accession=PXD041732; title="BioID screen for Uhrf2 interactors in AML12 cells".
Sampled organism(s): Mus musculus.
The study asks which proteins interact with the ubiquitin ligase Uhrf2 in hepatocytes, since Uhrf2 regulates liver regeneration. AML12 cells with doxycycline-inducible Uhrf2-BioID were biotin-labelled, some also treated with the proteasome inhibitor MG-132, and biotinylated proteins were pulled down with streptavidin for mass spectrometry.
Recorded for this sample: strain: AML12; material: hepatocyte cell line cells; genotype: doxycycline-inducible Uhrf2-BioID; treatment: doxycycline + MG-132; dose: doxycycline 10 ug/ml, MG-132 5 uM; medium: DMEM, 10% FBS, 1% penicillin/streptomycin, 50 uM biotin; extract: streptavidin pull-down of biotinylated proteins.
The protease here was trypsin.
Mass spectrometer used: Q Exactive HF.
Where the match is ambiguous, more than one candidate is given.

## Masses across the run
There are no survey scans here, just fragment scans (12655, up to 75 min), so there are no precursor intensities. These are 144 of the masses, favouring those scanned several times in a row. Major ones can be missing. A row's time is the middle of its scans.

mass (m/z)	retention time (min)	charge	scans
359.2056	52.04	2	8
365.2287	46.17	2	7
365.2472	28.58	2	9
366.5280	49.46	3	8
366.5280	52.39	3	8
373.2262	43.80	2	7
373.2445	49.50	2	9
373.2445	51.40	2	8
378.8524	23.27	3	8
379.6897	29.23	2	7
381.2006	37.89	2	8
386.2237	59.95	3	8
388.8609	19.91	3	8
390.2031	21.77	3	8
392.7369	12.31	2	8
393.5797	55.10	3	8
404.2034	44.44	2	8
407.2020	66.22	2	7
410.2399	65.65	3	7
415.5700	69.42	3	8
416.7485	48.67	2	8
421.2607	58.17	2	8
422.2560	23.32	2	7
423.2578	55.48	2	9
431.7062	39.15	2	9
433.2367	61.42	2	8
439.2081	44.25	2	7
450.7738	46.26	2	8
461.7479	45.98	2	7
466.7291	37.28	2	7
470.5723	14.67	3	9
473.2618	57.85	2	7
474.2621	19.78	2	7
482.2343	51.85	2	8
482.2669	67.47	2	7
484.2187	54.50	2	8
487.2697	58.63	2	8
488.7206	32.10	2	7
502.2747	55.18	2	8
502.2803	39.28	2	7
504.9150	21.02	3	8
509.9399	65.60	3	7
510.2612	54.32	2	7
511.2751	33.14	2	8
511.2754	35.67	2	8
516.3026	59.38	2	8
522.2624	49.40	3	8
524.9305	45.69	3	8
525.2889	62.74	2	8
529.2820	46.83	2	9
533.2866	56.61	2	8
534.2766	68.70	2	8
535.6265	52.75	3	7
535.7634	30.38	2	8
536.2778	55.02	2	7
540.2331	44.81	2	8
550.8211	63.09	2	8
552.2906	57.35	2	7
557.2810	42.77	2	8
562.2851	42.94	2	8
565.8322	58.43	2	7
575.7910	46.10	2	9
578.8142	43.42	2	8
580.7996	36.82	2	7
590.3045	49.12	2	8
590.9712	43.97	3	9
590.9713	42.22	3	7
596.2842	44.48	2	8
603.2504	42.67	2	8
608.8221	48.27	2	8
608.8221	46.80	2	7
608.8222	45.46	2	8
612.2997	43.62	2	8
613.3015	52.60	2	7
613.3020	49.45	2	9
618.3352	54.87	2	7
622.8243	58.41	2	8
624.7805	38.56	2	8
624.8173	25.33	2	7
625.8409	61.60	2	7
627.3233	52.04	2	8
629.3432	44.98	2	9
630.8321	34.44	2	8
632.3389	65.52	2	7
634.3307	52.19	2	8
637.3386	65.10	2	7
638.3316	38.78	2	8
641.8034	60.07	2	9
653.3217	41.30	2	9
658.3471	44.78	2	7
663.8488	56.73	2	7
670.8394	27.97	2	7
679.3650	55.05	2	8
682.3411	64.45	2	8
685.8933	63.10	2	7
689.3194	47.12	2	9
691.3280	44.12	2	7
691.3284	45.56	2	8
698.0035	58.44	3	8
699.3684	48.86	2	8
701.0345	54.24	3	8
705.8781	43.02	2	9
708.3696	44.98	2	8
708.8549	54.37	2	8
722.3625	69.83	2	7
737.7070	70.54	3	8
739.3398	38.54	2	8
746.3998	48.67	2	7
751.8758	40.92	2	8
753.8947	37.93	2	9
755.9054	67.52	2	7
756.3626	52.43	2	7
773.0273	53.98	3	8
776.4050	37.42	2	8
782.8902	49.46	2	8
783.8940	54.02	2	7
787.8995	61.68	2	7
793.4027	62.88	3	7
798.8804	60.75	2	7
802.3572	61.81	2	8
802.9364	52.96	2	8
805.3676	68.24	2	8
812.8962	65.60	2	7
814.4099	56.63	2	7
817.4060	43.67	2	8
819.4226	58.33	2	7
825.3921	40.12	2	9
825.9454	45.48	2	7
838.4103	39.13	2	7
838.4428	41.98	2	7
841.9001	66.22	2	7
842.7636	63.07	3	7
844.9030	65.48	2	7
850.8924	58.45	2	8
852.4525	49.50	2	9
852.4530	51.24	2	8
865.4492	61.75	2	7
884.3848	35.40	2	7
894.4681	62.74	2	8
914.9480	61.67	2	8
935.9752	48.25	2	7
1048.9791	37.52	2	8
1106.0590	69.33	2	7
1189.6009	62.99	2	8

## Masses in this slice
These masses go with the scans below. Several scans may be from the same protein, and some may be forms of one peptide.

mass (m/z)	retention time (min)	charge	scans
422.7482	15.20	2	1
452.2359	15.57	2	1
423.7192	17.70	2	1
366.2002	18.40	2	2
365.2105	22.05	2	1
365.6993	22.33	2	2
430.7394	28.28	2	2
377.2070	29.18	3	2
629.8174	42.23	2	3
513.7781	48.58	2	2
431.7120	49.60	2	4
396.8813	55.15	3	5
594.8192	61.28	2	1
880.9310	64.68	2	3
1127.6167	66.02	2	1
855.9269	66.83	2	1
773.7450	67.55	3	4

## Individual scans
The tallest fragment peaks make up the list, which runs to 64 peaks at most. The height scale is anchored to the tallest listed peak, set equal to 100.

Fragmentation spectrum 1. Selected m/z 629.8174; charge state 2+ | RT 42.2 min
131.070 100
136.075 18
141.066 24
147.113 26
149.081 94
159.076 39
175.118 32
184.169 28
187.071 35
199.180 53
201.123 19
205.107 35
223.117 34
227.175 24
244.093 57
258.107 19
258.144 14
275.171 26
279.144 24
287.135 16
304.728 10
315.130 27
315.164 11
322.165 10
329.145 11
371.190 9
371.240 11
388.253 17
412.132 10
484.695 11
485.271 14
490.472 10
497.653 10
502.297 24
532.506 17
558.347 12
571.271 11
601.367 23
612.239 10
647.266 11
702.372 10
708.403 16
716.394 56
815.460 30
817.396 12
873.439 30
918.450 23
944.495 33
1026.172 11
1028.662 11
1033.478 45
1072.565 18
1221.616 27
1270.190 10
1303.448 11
Labelled peaks:
y1 +K: 147.113
y2 +Q: 275.171
y3 +L: 388.253
y4 +N: 502.297
y5 +V: 601.367
y6 +D: 716.394
y7 +V: 815.460
y8 +E: 944.495
y10 +GA: 1072.565
b2 +GE: 187.071
b3 +G: 244.093
b4 +A: 315.130
y2-NH3: 258.144
y4-NH3: 485.271
a2: 159.076
a4: 287.135
internal EGA: 258.107
internal DVN: 329.145
Top hit: GEGAEVDVNLQK (near certain, 99%)
Protein: AHNAK nucleoprotein (Ahnak, E9Q616)

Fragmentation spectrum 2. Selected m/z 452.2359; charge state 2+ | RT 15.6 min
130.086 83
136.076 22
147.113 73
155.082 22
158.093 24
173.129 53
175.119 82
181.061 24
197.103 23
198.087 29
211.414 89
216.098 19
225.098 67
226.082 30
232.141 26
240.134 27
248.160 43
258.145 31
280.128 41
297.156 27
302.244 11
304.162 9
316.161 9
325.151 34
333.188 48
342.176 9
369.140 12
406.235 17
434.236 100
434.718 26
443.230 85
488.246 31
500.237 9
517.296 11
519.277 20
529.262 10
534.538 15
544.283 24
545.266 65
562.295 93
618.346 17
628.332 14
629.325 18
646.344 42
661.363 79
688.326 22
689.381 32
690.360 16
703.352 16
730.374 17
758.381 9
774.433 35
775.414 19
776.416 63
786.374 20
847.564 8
Labelled peaks:
y1 +R: 175.119
y2 +G: 232.141
y3 +T: 333.188
y4 +T: 434.236
y5 +Q: 562.295
y6 +V: 661.363
b3 +QNV: 342.176
y1-NH3: 158.093
y3-NH3: 316.161
y5-H2O: 544.283
y5-NH3: 545.266
y7-NH3: 758.381
b2-H2O: 225.098
b2-NH3: 226.082
b3-NH3: 325.151
precursor-H2O++: 443.230
Top hit: QNVQTTGR (near certain, 99%)
Protein: FMR1-interacting protein NUFIP1 (Nufip1, Q9QXX8)
Further peaks fit a co-eluting peptide: KSAVAAETK [z=2] - y1 147.113, y2 248.160, y5 519.277, y6 618.346, y7 689.381, y8 776.416

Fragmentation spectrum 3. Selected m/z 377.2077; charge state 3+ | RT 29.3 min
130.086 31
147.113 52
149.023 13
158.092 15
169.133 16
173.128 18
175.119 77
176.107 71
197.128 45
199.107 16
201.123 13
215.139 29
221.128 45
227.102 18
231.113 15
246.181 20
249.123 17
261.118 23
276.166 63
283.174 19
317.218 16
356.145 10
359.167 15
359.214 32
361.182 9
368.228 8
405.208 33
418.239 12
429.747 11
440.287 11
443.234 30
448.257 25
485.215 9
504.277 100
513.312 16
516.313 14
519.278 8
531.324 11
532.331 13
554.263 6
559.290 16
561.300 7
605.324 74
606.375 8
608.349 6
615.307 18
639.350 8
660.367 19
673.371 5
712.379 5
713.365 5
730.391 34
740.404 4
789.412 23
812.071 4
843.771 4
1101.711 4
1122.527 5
Labelled peaks:
y1 +K: 147.113
y2 +V: 246.181
y3 +A: 317.218
y4 +M: 448.257
y6 +PQ: 673.371
y7 +G: 730.391
y8++ +K: 429.747
y1-NH3: 130.086
y5-NH3: 559.290
y7-NH3: 713.365
Top hit: GDVKGPQMAVK (near certain, 99%)
Protein: AHNAK nucleoprotein (Ahnak, E9Q616)

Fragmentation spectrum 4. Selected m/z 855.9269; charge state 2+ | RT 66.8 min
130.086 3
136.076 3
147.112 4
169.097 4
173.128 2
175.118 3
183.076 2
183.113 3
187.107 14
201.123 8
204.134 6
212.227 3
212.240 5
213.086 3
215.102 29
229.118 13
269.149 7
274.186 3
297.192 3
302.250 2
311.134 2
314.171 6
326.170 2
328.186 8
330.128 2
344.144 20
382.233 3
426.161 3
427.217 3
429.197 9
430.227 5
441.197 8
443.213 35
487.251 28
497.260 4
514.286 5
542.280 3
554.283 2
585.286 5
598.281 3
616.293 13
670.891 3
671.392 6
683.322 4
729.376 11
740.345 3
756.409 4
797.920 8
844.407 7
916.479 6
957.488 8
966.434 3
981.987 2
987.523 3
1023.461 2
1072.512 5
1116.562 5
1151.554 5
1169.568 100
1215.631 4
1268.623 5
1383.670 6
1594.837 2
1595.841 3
Labelled peaks:
y1 +K: 147.112
y2 +G: 204.134
y4 +PE: 430.227
y5 +G: 487.251
y6 +E: 616.293
y7 +I: 729.376
y8 +D: 844.407
y9 +L: 957.488
y10 +D: 1072.512
y11 +P: 1169.568
y11++: 585.286
y12 +V: 1268.623
y13 +D: 1383.670
b2 +VD: 215.102
b3 +I: 328.186
b4 +D: 443.213
b5 +V: 542.280
y1-NH3: 130.086
y6-H2O: 598.281
y11-H2O: 1151.554
a2: 187.107
a5: 514.286
internal DI-CO: 201.123
internal PD: 213.086
internal DI: 229.118
internal PDL: 326.170
internal DID: 344.144
internal PDLD: 441.197
internal PDLDI: 554.283
internal PDLDIE: 683.322
Top hit: VDIDVPDLDIEGPEGK (near certain, 99%)
Protein: AHNAK nucleoprotein (Ahnak, E9Q616)

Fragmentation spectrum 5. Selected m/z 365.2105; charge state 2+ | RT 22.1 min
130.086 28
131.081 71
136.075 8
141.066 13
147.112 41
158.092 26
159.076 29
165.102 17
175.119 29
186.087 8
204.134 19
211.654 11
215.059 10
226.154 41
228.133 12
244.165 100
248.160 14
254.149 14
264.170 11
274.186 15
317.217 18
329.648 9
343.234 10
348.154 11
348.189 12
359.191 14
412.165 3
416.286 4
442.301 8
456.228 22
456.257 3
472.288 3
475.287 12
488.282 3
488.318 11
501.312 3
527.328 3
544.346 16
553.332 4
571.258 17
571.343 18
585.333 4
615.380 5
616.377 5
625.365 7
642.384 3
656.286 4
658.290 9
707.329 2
Labelled peaks:
y1 +K: 147.112
y2 +P: 244.165
y3 +V: 343.234
y4 +V: 442.301
y5 +E: 571.343
y6 +A: 642.384
b2 +SA: 159.076
y1-NH3: 130.086
y2-H2O: 226.154
y5-H2O: 553.332
b2-H2O: 141.066
a2: 131.081
Top hit: SAEVVPK (near certain, 99%)
Protein: Histone-lysine N-methyltransferase NSD3 (Nsd3, Q6P2L6)

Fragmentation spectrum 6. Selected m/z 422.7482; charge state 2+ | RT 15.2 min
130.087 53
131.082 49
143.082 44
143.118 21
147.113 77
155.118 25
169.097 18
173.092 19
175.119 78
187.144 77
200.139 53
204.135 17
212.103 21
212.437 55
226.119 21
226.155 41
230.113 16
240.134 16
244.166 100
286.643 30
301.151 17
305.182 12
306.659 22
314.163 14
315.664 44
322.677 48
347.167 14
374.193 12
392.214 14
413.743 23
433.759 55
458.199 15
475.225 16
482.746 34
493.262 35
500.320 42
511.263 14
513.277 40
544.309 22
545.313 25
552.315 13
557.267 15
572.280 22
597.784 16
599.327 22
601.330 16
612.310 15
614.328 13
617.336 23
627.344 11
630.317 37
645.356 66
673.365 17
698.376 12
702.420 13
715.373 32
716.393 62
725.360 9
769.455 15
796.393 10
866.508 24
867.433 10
Labelled peaks:
y1 +K: 147.113
y2 +P: 244.166
y6: 544.309
y7 +T: 645.356
y8 +A: 716.393
b2 +KA: 200.139
b7: 601.330
y1-NH3: 130.087
y2-H2O: 226.155
y7-H2O: 627.344
precursor-H2O++: 413.743
internal ATG-H2O: 212.103
internal ATG: 230.113
internal ATGA: 301.151
Top hit: KATGAATPK (near certain, 99%)
Protein: Histone H1.3 (H1-3, P43277) (or a close relative)
Further peaks fit a co-eluting peptide: TIHTSTGK [z=2] - y2 204.135, y3 305.182, y4 392.214, y5 493.262, y6 630.317

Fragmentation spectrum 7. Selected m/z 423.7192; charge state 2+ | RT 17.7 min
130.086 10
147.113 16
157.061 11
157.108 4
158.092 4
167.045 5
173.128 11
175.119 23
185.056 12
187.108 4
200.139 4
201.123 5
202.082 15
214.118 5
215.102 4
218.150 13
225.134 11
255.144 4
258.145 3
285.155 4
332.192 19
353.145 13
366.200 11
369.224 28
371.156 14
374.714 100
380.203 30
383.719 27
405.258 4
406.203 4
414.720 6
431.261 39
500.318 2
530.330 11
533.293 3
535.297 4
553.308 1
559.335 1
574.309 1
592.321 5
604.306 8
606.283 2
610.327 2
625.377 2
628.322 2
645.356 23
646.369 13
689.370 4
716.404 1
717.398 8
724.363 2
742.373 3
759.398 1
Labelled peaks:
y1 +K: 147.113
y2 +A: 218.150
y3 +N: 332.192
y4 +V: 431.261
y5 +V: 530.330
y6 +D: 645.356
y7 +N: 759.398
y7++: 380.203
b2 +SN: 202.082
y1-NH3: 130.086
y2-H2O: 200.139
y2-NH3: 201.123
y7-NH3: 742.373
b2-NH3: 185.056
internal VNA: 285.155
Top hit: SNDVVNAK (near certain, 99%)
Protein: WD repeat and HMG-box DNA-binding protein 1 (Wdhd1, P59328)

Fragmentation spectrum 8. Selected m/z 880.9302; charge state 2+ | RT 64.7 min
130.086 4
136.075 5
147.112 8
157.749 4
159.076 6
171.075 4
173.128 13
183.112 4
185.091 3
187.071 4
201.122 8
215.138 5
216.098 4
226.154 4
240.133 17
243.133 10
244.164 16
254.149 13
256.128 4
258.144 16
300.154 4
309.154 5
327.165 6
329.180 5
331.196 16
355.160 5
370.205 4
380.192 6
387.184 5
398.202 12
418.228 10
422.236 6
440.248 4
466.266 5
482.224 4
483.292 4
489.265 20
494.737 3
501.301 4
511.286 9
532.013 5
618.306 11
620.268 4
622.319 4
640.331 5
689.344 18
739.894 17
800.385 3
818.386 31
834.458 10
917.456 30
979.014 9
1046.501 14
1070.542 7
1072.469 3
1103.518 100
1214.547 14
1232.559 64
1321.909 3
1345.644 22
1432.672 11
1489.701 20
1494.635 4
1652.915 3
Labelled peaks:
y1 +K: 147.112
y2 +P: 244.164
y3 +S: 331.196
y4 +S: 418.228
y5 +A: 489.265
y6 +E: 618.306
y7 +A: 689.344
y8 +E: 818.386
y9 +V: 917.456
y10 +E: 1046.501
y11 +G: 1103.518
y12 +E: 1232.559
y13 +L: 1345.644
y14 +S: 1432.672
y15 +G: 1489.701
b2 +AS: 159.076
b4 +LG: 329.180
y1-NH3: 130.086
y2-H2O: 226.154
y12-H2O: 1214.547
b3-H2O: 254.149
b5-H2O: 398.202
b6-H2O: 511.286
b7-H2O: 640.331
internal SL-CO: 173.128
internal SL-H2O: 183.112
internal SP: 185.091
internal EG: 187.071
internal SL: 201.122
internal LE-CO: 215.138
internal SLG-H2O: 240.133
internal LE: 243.133
internal SLG: 258.144
internal LEG: 300.154
internal GSLE: 387.184
Top hit: ASLGSLEGEVEAEASSPK (near certain, 99%)
Protein: AHNAK nucleoprotein (Ahnak, E9Q616)

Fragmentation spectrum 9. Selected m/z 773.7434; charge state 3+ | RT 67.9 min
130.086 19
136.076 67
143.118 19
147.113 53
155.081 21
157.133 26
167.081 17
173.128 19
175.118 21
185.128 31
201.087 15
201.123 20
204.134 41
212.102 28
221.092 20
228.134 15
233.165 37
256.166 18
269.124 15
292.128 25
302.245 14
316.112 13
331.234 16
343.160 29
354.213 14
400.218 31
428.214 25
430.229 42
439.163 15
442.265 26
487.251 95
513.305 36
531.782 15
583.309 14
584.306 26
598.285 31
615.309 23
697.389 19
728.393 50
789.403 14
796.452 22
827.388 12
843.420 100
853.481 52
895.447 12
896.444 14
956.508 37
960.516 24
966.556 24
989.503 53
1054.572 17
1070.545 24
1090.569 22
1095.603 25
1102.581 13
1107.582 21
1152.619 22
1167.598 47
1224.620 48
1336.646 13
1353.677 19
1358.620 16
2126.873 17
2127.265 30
Labelled peaks:
y1 +K: 147.113
y2 +G: 204.134
y4 +PE: 430.229
y5 +G: 487.251
y6 +Q: 615.309
y7 +L: 728.393
y8 +D: 843.420
y9 +I: 956.508
y10 +N: 1070.545
y11 +P: 1167.598
y11++: 584.306
y12 +G: 1224.620
b5: 513.305
b7 +PS: 697.389
b8 +V: 796.452
b9 +G: 853.481
b10 +L: 966.556
b11 +E: 1095.603
b12 +G: 1152.619
y1-NH3: 130.086
y6-NH3: 598.285
y13-NH3: 1336.646
y18-NH3++: 895.447
internal GP: 155.081
internal PN: 212.102
internal NI: 228.134
internal GPN: 269.124
internal NID: 343.160
internal KGDV: 400.218
internal PSVGLE: 583.309
Top hit: IKGDVPSVGLEGPNIDLQGPEGK (near certain, 99%)
Protein: AHNAK nucleoprotein (Ahnak, E9Q616)

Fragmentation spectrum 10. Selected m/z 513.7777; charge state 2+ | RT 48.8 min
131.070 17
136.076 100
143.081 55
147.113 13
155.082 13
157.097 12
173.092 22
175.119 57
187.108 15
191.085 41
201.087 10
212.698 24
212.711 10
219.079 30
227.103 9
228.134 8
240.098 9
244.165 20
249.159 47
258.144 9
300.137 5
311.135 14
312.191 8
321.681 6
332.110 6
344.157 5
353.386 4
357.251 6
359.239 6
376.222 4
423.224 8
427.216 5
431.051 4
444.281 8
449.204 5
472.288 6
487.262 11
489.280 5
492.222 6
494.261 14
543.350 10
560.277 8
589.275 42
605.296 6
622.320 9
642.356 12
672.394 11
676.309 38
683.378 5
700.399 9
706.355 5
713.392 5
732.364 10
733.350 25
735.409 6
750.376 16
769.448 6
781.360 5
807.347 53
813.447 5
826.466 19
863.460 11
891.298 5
Labelled peaks:
y1 +K: 147.113
y2 +P: 244.165
y3 +L: 357.251
y4 +S: 444.281
y5 +V: 543.350
y6 +E: 672.394
y7 +P: 769.448
y8 +G: 826.466
b2 +AE: 201.087
y7-H2O++: 376.222
b3-H2O: 240.098
a2: 173.092
Top hit: AEGPEVSLPK (very likely, 90%)
Protein: AHNAK nucleoprotein (Ahnak, E9Q616)
Further peaks fit a co-eluting peptide: SMMSPMADR [z=2] - y1 175.119, b2 219.079, y4 492.222, y5 589.275, y6 676.309, y7 807.347

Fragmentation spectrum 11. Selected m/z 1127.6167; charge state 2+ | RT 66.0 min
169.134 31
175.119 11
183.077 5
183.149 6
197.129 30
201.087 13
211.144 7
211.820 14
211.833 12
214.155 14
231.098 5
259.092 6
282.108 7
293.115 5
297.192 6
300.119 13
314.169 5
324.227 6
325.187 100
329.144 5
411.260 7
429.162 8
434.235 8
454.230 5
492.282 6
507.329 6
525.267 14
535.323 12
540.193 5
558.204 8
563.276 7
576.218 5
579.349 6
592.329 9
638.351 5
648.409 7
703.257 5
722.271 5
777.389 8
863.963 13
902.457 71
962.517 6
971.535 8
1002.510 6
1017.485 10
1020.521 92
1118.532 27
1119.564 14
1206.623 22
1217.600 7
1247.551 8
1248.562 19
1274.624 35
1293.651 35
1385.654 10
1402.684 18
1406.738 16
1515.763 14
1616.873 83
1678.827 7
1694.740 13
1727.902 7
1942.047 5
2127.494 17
Labelled peaks:
y6: 592.329
y10: 1020.521
y12 +SV: 1206.623
y13 +S: 1293.651
y14 +L: 1406.738
y16 +PI: 1616.873
b2 +EA: 201.087
b3 +I: 314.169
b6 +PVQ: 638.351
y10-H2O: 1002.510
y17-NH3: 1727.902
y17-H2O++: 863.963
y19-NH3++: 962.517
b2-H2O: 183.077
b5-H2O: 492.282
internal PIL: 324.227
internal PVQ: 325.187
internal PILS: 411.260
internal PVQPI: 535.323
internal PVQPIL: 648.409
Top hit: EAIPVQPILSSVPTTETSTGVK (very likely, 90%)
Protein: Histone-lysine N-methyltransferase NSD3 (Nsd3, Q6P2L6)

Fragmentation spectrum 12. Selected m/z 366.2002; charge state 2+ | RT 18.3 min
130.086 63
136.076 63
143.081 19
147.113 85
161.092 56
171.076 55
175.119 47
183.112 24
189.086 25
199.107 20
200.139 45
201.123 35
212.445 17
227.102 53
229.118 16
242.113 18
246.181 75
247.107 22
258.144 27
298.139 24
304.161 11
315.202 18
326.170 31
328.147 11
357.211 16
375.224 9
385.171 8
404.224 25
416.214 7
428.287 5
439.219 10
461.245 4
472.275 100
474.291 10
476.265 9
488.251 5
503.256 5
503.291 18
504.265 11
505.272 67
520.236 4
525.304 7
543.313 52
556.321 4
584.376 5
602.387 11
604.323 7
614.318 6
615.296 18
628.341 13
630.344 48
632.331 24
Labelled peaks:
y1 +K: 147.113
y2 +V: 246.181
y3 +E: 375.224
y4 +P: 472.275
y5 +A: 543.313
y6 +S: 630.344
b2 +TS: 189.086
y1-NH3: 130.086
y3-H2O: 357.211
y5-H2O: 525.304
b2-H2O: 171.076
b3-H2O: 242.113
a2: 161.092
internal PE-CO: 199.107
internal EV-CO: 201.123
internal PE: 227.102
internal EV: 229.118
internal APE: 298.139
internal PEV: 326.170
internal SAPE: 385.171
Top hit: TSAPEVK (near certain, 99%)
Protein: AHNAK nucleoprotein (Ahnak, E9Q616)

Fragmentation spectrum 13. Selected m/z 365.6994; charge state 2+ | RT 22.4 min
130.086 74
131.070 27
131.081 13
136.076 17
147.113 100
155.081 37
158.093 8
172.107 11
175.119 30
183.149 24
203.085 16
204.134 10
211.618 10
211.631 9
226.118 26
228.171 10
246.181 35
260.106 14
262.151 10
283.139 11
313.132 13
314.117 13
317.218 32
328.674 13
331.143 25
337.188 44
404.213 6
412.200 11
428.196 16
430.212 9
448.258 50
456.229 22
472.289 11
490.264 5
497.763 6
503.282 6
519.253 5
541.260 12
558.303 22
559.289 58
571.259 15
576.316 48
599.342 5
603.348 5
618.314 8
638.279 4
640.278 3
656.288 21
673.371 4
Compared with scan 3, this peptide measures about 399.22 Da lighter. Shared peaks include scan 3's y1, y2, y3, y4 and y6.
Labelled peaks:
y1 +K: 147.113
y2 +V: 246.181
y3 +A: 317.218
y4 +M: 448.258
y5 +Q: 576.316
y6 +P: 673.371
y6++: 337.188
b2 +GP: 155.081
b3 +Q: 283.139
y1-NH3: 130.086
y2-H2O: 228.171
y5-NH3: 559.289
y6-NH3++: 328.674
internal MA: 203.085
internal PQ: 226.118
internal QM: 260.106
internal QMA: 331.143
internal PQMA: 428.196
internal QMAV: 430.212
Top hit: GPQMAVK (near certain, 99%)
Protein: AHNAK nucleoprotein (Ahnak, E9Q616)

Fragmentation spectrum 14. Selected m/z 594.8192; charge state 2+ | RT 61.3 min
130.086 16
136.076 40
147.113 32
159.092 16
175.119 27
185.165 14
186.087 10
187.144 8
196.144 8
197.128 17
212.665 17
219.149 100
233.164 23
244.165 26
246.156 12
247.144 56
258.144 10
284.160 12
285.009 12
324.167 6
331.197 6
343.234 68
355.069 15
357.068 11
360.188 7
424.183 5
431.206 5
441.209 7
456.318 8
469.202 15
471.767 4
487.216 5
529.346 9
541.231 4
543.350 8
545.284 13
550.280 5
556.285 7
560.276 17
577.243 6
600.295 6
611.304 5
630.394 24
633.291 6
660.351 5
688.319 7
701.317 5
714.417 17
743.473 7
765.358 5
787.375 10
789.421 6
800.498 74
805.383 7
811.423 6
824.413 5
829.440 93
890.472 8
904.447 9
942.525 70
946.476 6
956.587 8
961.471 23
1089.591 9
Labelled peaks:
y1 +K: 147.113
y2 +P: 244.165
y3 +V: 343.234
y5 +VT: 543.350
y7 +MD: 789.421
y8 +D: 904.447
y9 +G: 961.471
y10++ +K: 545.284
y1-NH3: 130.086
Top hit: VKGDMDVTVPK (near certain, 98%)
Protein: AHNAK nucleoprotein (Ahnak, E9Q616)
Further peaks fit a co-eluting peptide: GSSGVGLTAAVLR [z=2] - y1 175.119, y5 529.346, y6 630.394, y7 743.473, y8 800.498, y10 956.587

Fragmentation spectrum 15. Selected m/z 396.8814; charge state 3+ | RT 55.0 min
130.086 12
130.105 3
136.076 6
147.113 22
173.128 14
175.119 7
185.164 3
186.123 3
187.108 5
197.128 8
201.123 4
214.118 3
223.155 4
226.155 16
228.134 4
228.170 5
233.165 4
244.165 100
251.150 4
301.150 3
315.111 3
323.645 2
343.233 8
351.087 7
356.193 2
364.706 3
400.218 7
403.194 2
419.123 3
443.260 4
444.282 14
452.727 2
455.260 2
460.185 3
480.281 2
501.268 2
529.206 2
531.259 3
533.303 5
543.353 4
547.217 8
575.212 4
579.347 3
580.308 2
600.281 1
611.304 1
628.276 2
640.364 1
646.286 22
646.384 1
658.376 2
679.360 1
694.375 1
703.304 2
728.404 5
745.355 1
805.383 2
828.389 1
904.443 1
Same neutral mass as scan 14, at another charge, but 6 min earlier. Shared peaks include scan 14's y1, y2, y3, y5 and y8.
Labelled peaks:
y1 +K: 147.113
y2 +P: 244.165
y3 +V: 343.233
y4 +T: 444.282
y5 +V: 543.353
y6 +D: 658.376
y8 +DM: 904.443
y8++: 452.727
b2 +VK: 228.170
b4 +GD: 400.218
b5 +M: 531.259
b6 +D: 646.286
b6++: 323.645
b7 +V: 745.355
y1-NH3: 130.086
y2-H2O: 226.155
y6-H2O: 640.364
b6-H2O: 628.276
b8-H2O: 828.389
internal VT-CO: 173.128
internal KG: 186.123
internal VP: 197.128
internal VT: 201.123
internal KGD: 301.150
internal GDMD: 419.123
Top hit: VKGDMDVTVPK (near certain, 99%)
Protein: AHNAK nucleoprotein (Ahnak, E9Q616)

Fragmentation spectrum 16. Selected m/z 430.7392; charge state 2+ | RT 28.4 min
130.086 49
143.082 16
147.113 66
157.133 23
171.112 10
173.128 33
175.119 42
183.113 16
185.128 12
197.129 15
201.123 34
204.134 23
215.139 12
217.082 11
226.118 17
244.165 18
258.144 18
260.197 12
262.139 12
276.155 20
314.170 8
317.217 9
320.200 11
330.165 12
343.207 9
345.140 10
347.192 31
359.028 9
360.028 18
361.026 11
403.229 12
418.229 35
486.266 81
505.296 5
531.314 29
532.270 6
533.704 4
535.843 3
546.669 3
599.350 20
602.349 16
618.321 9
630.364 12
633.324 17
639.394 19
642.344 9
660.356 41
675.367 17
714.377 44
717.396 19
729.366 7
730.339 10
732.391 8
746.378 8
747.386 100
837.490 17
Labelled peaks:
y1 +K: 147.113
y2 +E: 276.155
y3 +A: 347.192
y4 +A: 418.229
y5 +L: 531.314
y6 +E: 660.356
y7 +S: 747.386
b2 +LS: 201.123
b3 +E: 330.165
y1-NH3: 130.086
y2-H2O: 258.144
y6-H2O: 642.344
b2-H2O: 183.113
a2: 173.128
internal AA: 143.082
internal LA-CO: 157.133
internal LA: 185.128
internal SE: 217.082
internal ELA: 314.170
Top hit: LSELAAEK (near certain, 99%)
Protein: WD repeat and HMG-box DNA-binding protein 1 (Wdhd1, P59328)

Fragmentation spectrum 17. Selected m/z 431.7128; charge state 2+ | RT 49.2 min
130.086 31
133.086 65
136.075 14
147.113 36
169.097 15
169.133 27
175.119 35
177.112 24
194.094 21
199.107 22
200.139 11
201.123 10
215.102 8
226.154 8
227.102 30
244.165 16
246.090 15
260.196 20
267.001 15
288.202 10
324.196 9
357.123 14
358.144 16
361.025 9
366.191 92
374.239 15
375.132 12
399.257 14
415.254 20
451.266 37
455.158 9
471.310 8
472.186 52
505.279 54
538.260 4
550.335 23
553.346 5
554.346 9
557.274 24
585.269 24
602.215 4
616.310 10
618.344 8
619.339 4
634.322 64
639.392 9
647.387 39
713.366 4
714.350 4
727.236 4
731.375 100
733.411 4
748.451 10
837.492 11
Labelled peaks:
y1 +K: 147.113
y2 +I: 260.196
y3 +N: 374.239
y4 +M: 505.279
y5 +E: 634.322
y6 +P: 731.375
y6++: 366.191
b3 +MPE: 358.144
y1-NH3: 130.086
y5-H2O: 616.310
y6-H2O: 713.366
y6-NH3: 714.350
internal EMN-H2O: 357.123
internal EMN: 375.132
internal PEMN: 472.186
internal PEMNI: 585.269
Top hit: MPEMNIK (near certain, 99%)
Protein: AHNAK nucleoprotein (Ahnak, E9Q616)

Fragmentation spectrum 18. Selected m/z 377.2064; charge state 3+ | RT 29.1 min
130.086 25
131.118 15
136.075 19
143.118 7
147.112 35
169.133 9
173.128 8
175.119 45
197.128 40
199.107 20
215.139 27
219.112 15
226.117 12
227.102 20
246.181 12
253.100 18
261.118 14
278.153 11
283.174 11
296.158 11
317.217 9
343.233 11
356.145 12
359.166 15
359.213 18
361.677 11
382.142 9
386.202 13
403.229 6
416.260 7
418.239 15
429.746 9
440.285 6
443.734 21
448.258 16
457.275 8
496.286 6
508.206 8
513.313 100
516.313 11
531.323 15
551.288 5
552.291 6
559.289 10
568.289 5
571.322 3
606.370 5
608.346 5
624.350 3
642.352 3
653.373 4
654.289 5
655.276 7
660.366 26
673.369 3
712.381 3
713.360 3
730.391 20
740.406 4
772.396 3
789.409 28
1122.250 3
The same precursor as scan 3 and at about the same time. The peaks in common include that scan's y1, y2, y3, y4, y6, y7 and y8++.
Labelled peaks:
y1 +K: 147.112
y2 +V: 246.181
y3 +A: 317.217
y4 +M: 448.258
y6 +PQ: 673.369
y7 +G: 730.391
y8++ +K: 429.746
y1-NH3: 130.086
y5-NH3: 559.289
y7-NH3: 713.360
Top hit: GDVKGPQMAVK (near certain, 99%)
Protein: AHNAK nucleoprotein (Ahnak, E9Q616)

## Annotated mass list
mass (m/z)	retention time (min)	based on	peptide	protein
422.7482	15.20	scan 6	KATGAATPK	H1-3 (or a close relative)
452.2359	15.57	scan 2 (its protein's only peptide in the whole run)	QNVQTTGR	Nufip1 (rests on one peptide)
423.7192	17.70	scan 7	SNDVVNAK	Wdhd1
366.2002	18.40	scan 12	TSAPEVK	Ahnak
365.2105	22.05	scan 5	SAEVVPK	Nsd3
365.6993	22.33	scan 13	GPQMAVK	Ahnak
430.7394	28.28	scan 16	LSELAAEK	Wdhd1
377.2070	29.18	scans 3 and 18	GDVKGPQMAVK	Ahnak
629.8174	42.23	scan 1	GEGAEVDVNLQK	Ahnak
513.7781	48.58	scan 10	AEGPEVSLPK	Ahnak
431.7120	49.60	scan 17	MPEMNIK	Ahnak
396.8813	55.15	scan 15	VKGDMDVTVPK	Ahnak
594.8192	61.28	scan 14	VKGDMDVTVPK	Ahnak
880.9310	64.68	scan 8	ASLGSLEGEVEAEASSPK	Ahnak
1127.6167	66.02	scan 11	EAIPVQPILSSVPTTETSTGVK	Nsd3
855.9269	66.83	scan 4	VDIDVPDLDIEGPEGK	Ahnak
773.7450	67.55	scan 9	IKGDVPSVGLEGPNIDLQGPEGK	Ahnak

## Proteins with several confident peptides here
- Scans 1, 3, 4, 8, 9, 10, 12, 13, 14, 15, 17 and 18: 10 peptides of AHNAK nucleoprotein (Ahnak, E9Q616). These scans cover residues 526-543, 935-941, 1208-1218, 1268-1277, 1644-1655, 1860-1875, 4988-5010 and 5521-5538 of its 5656 residues.
- Scans 5 and 11: 2 peptides of Histone-lysine N-methyltransferase NSD3 (Nsd3, Q6P2L6). These scans cover residues 246-267 and 590-596 of its 1439 residues.
- Scans 7 and 16: 2 peptides of WD repeat and HMG-box DNA-binding protein 1 (Wdhd1, P59328). These scans cover residues 180-187 and 805-812 of its 1117 residues.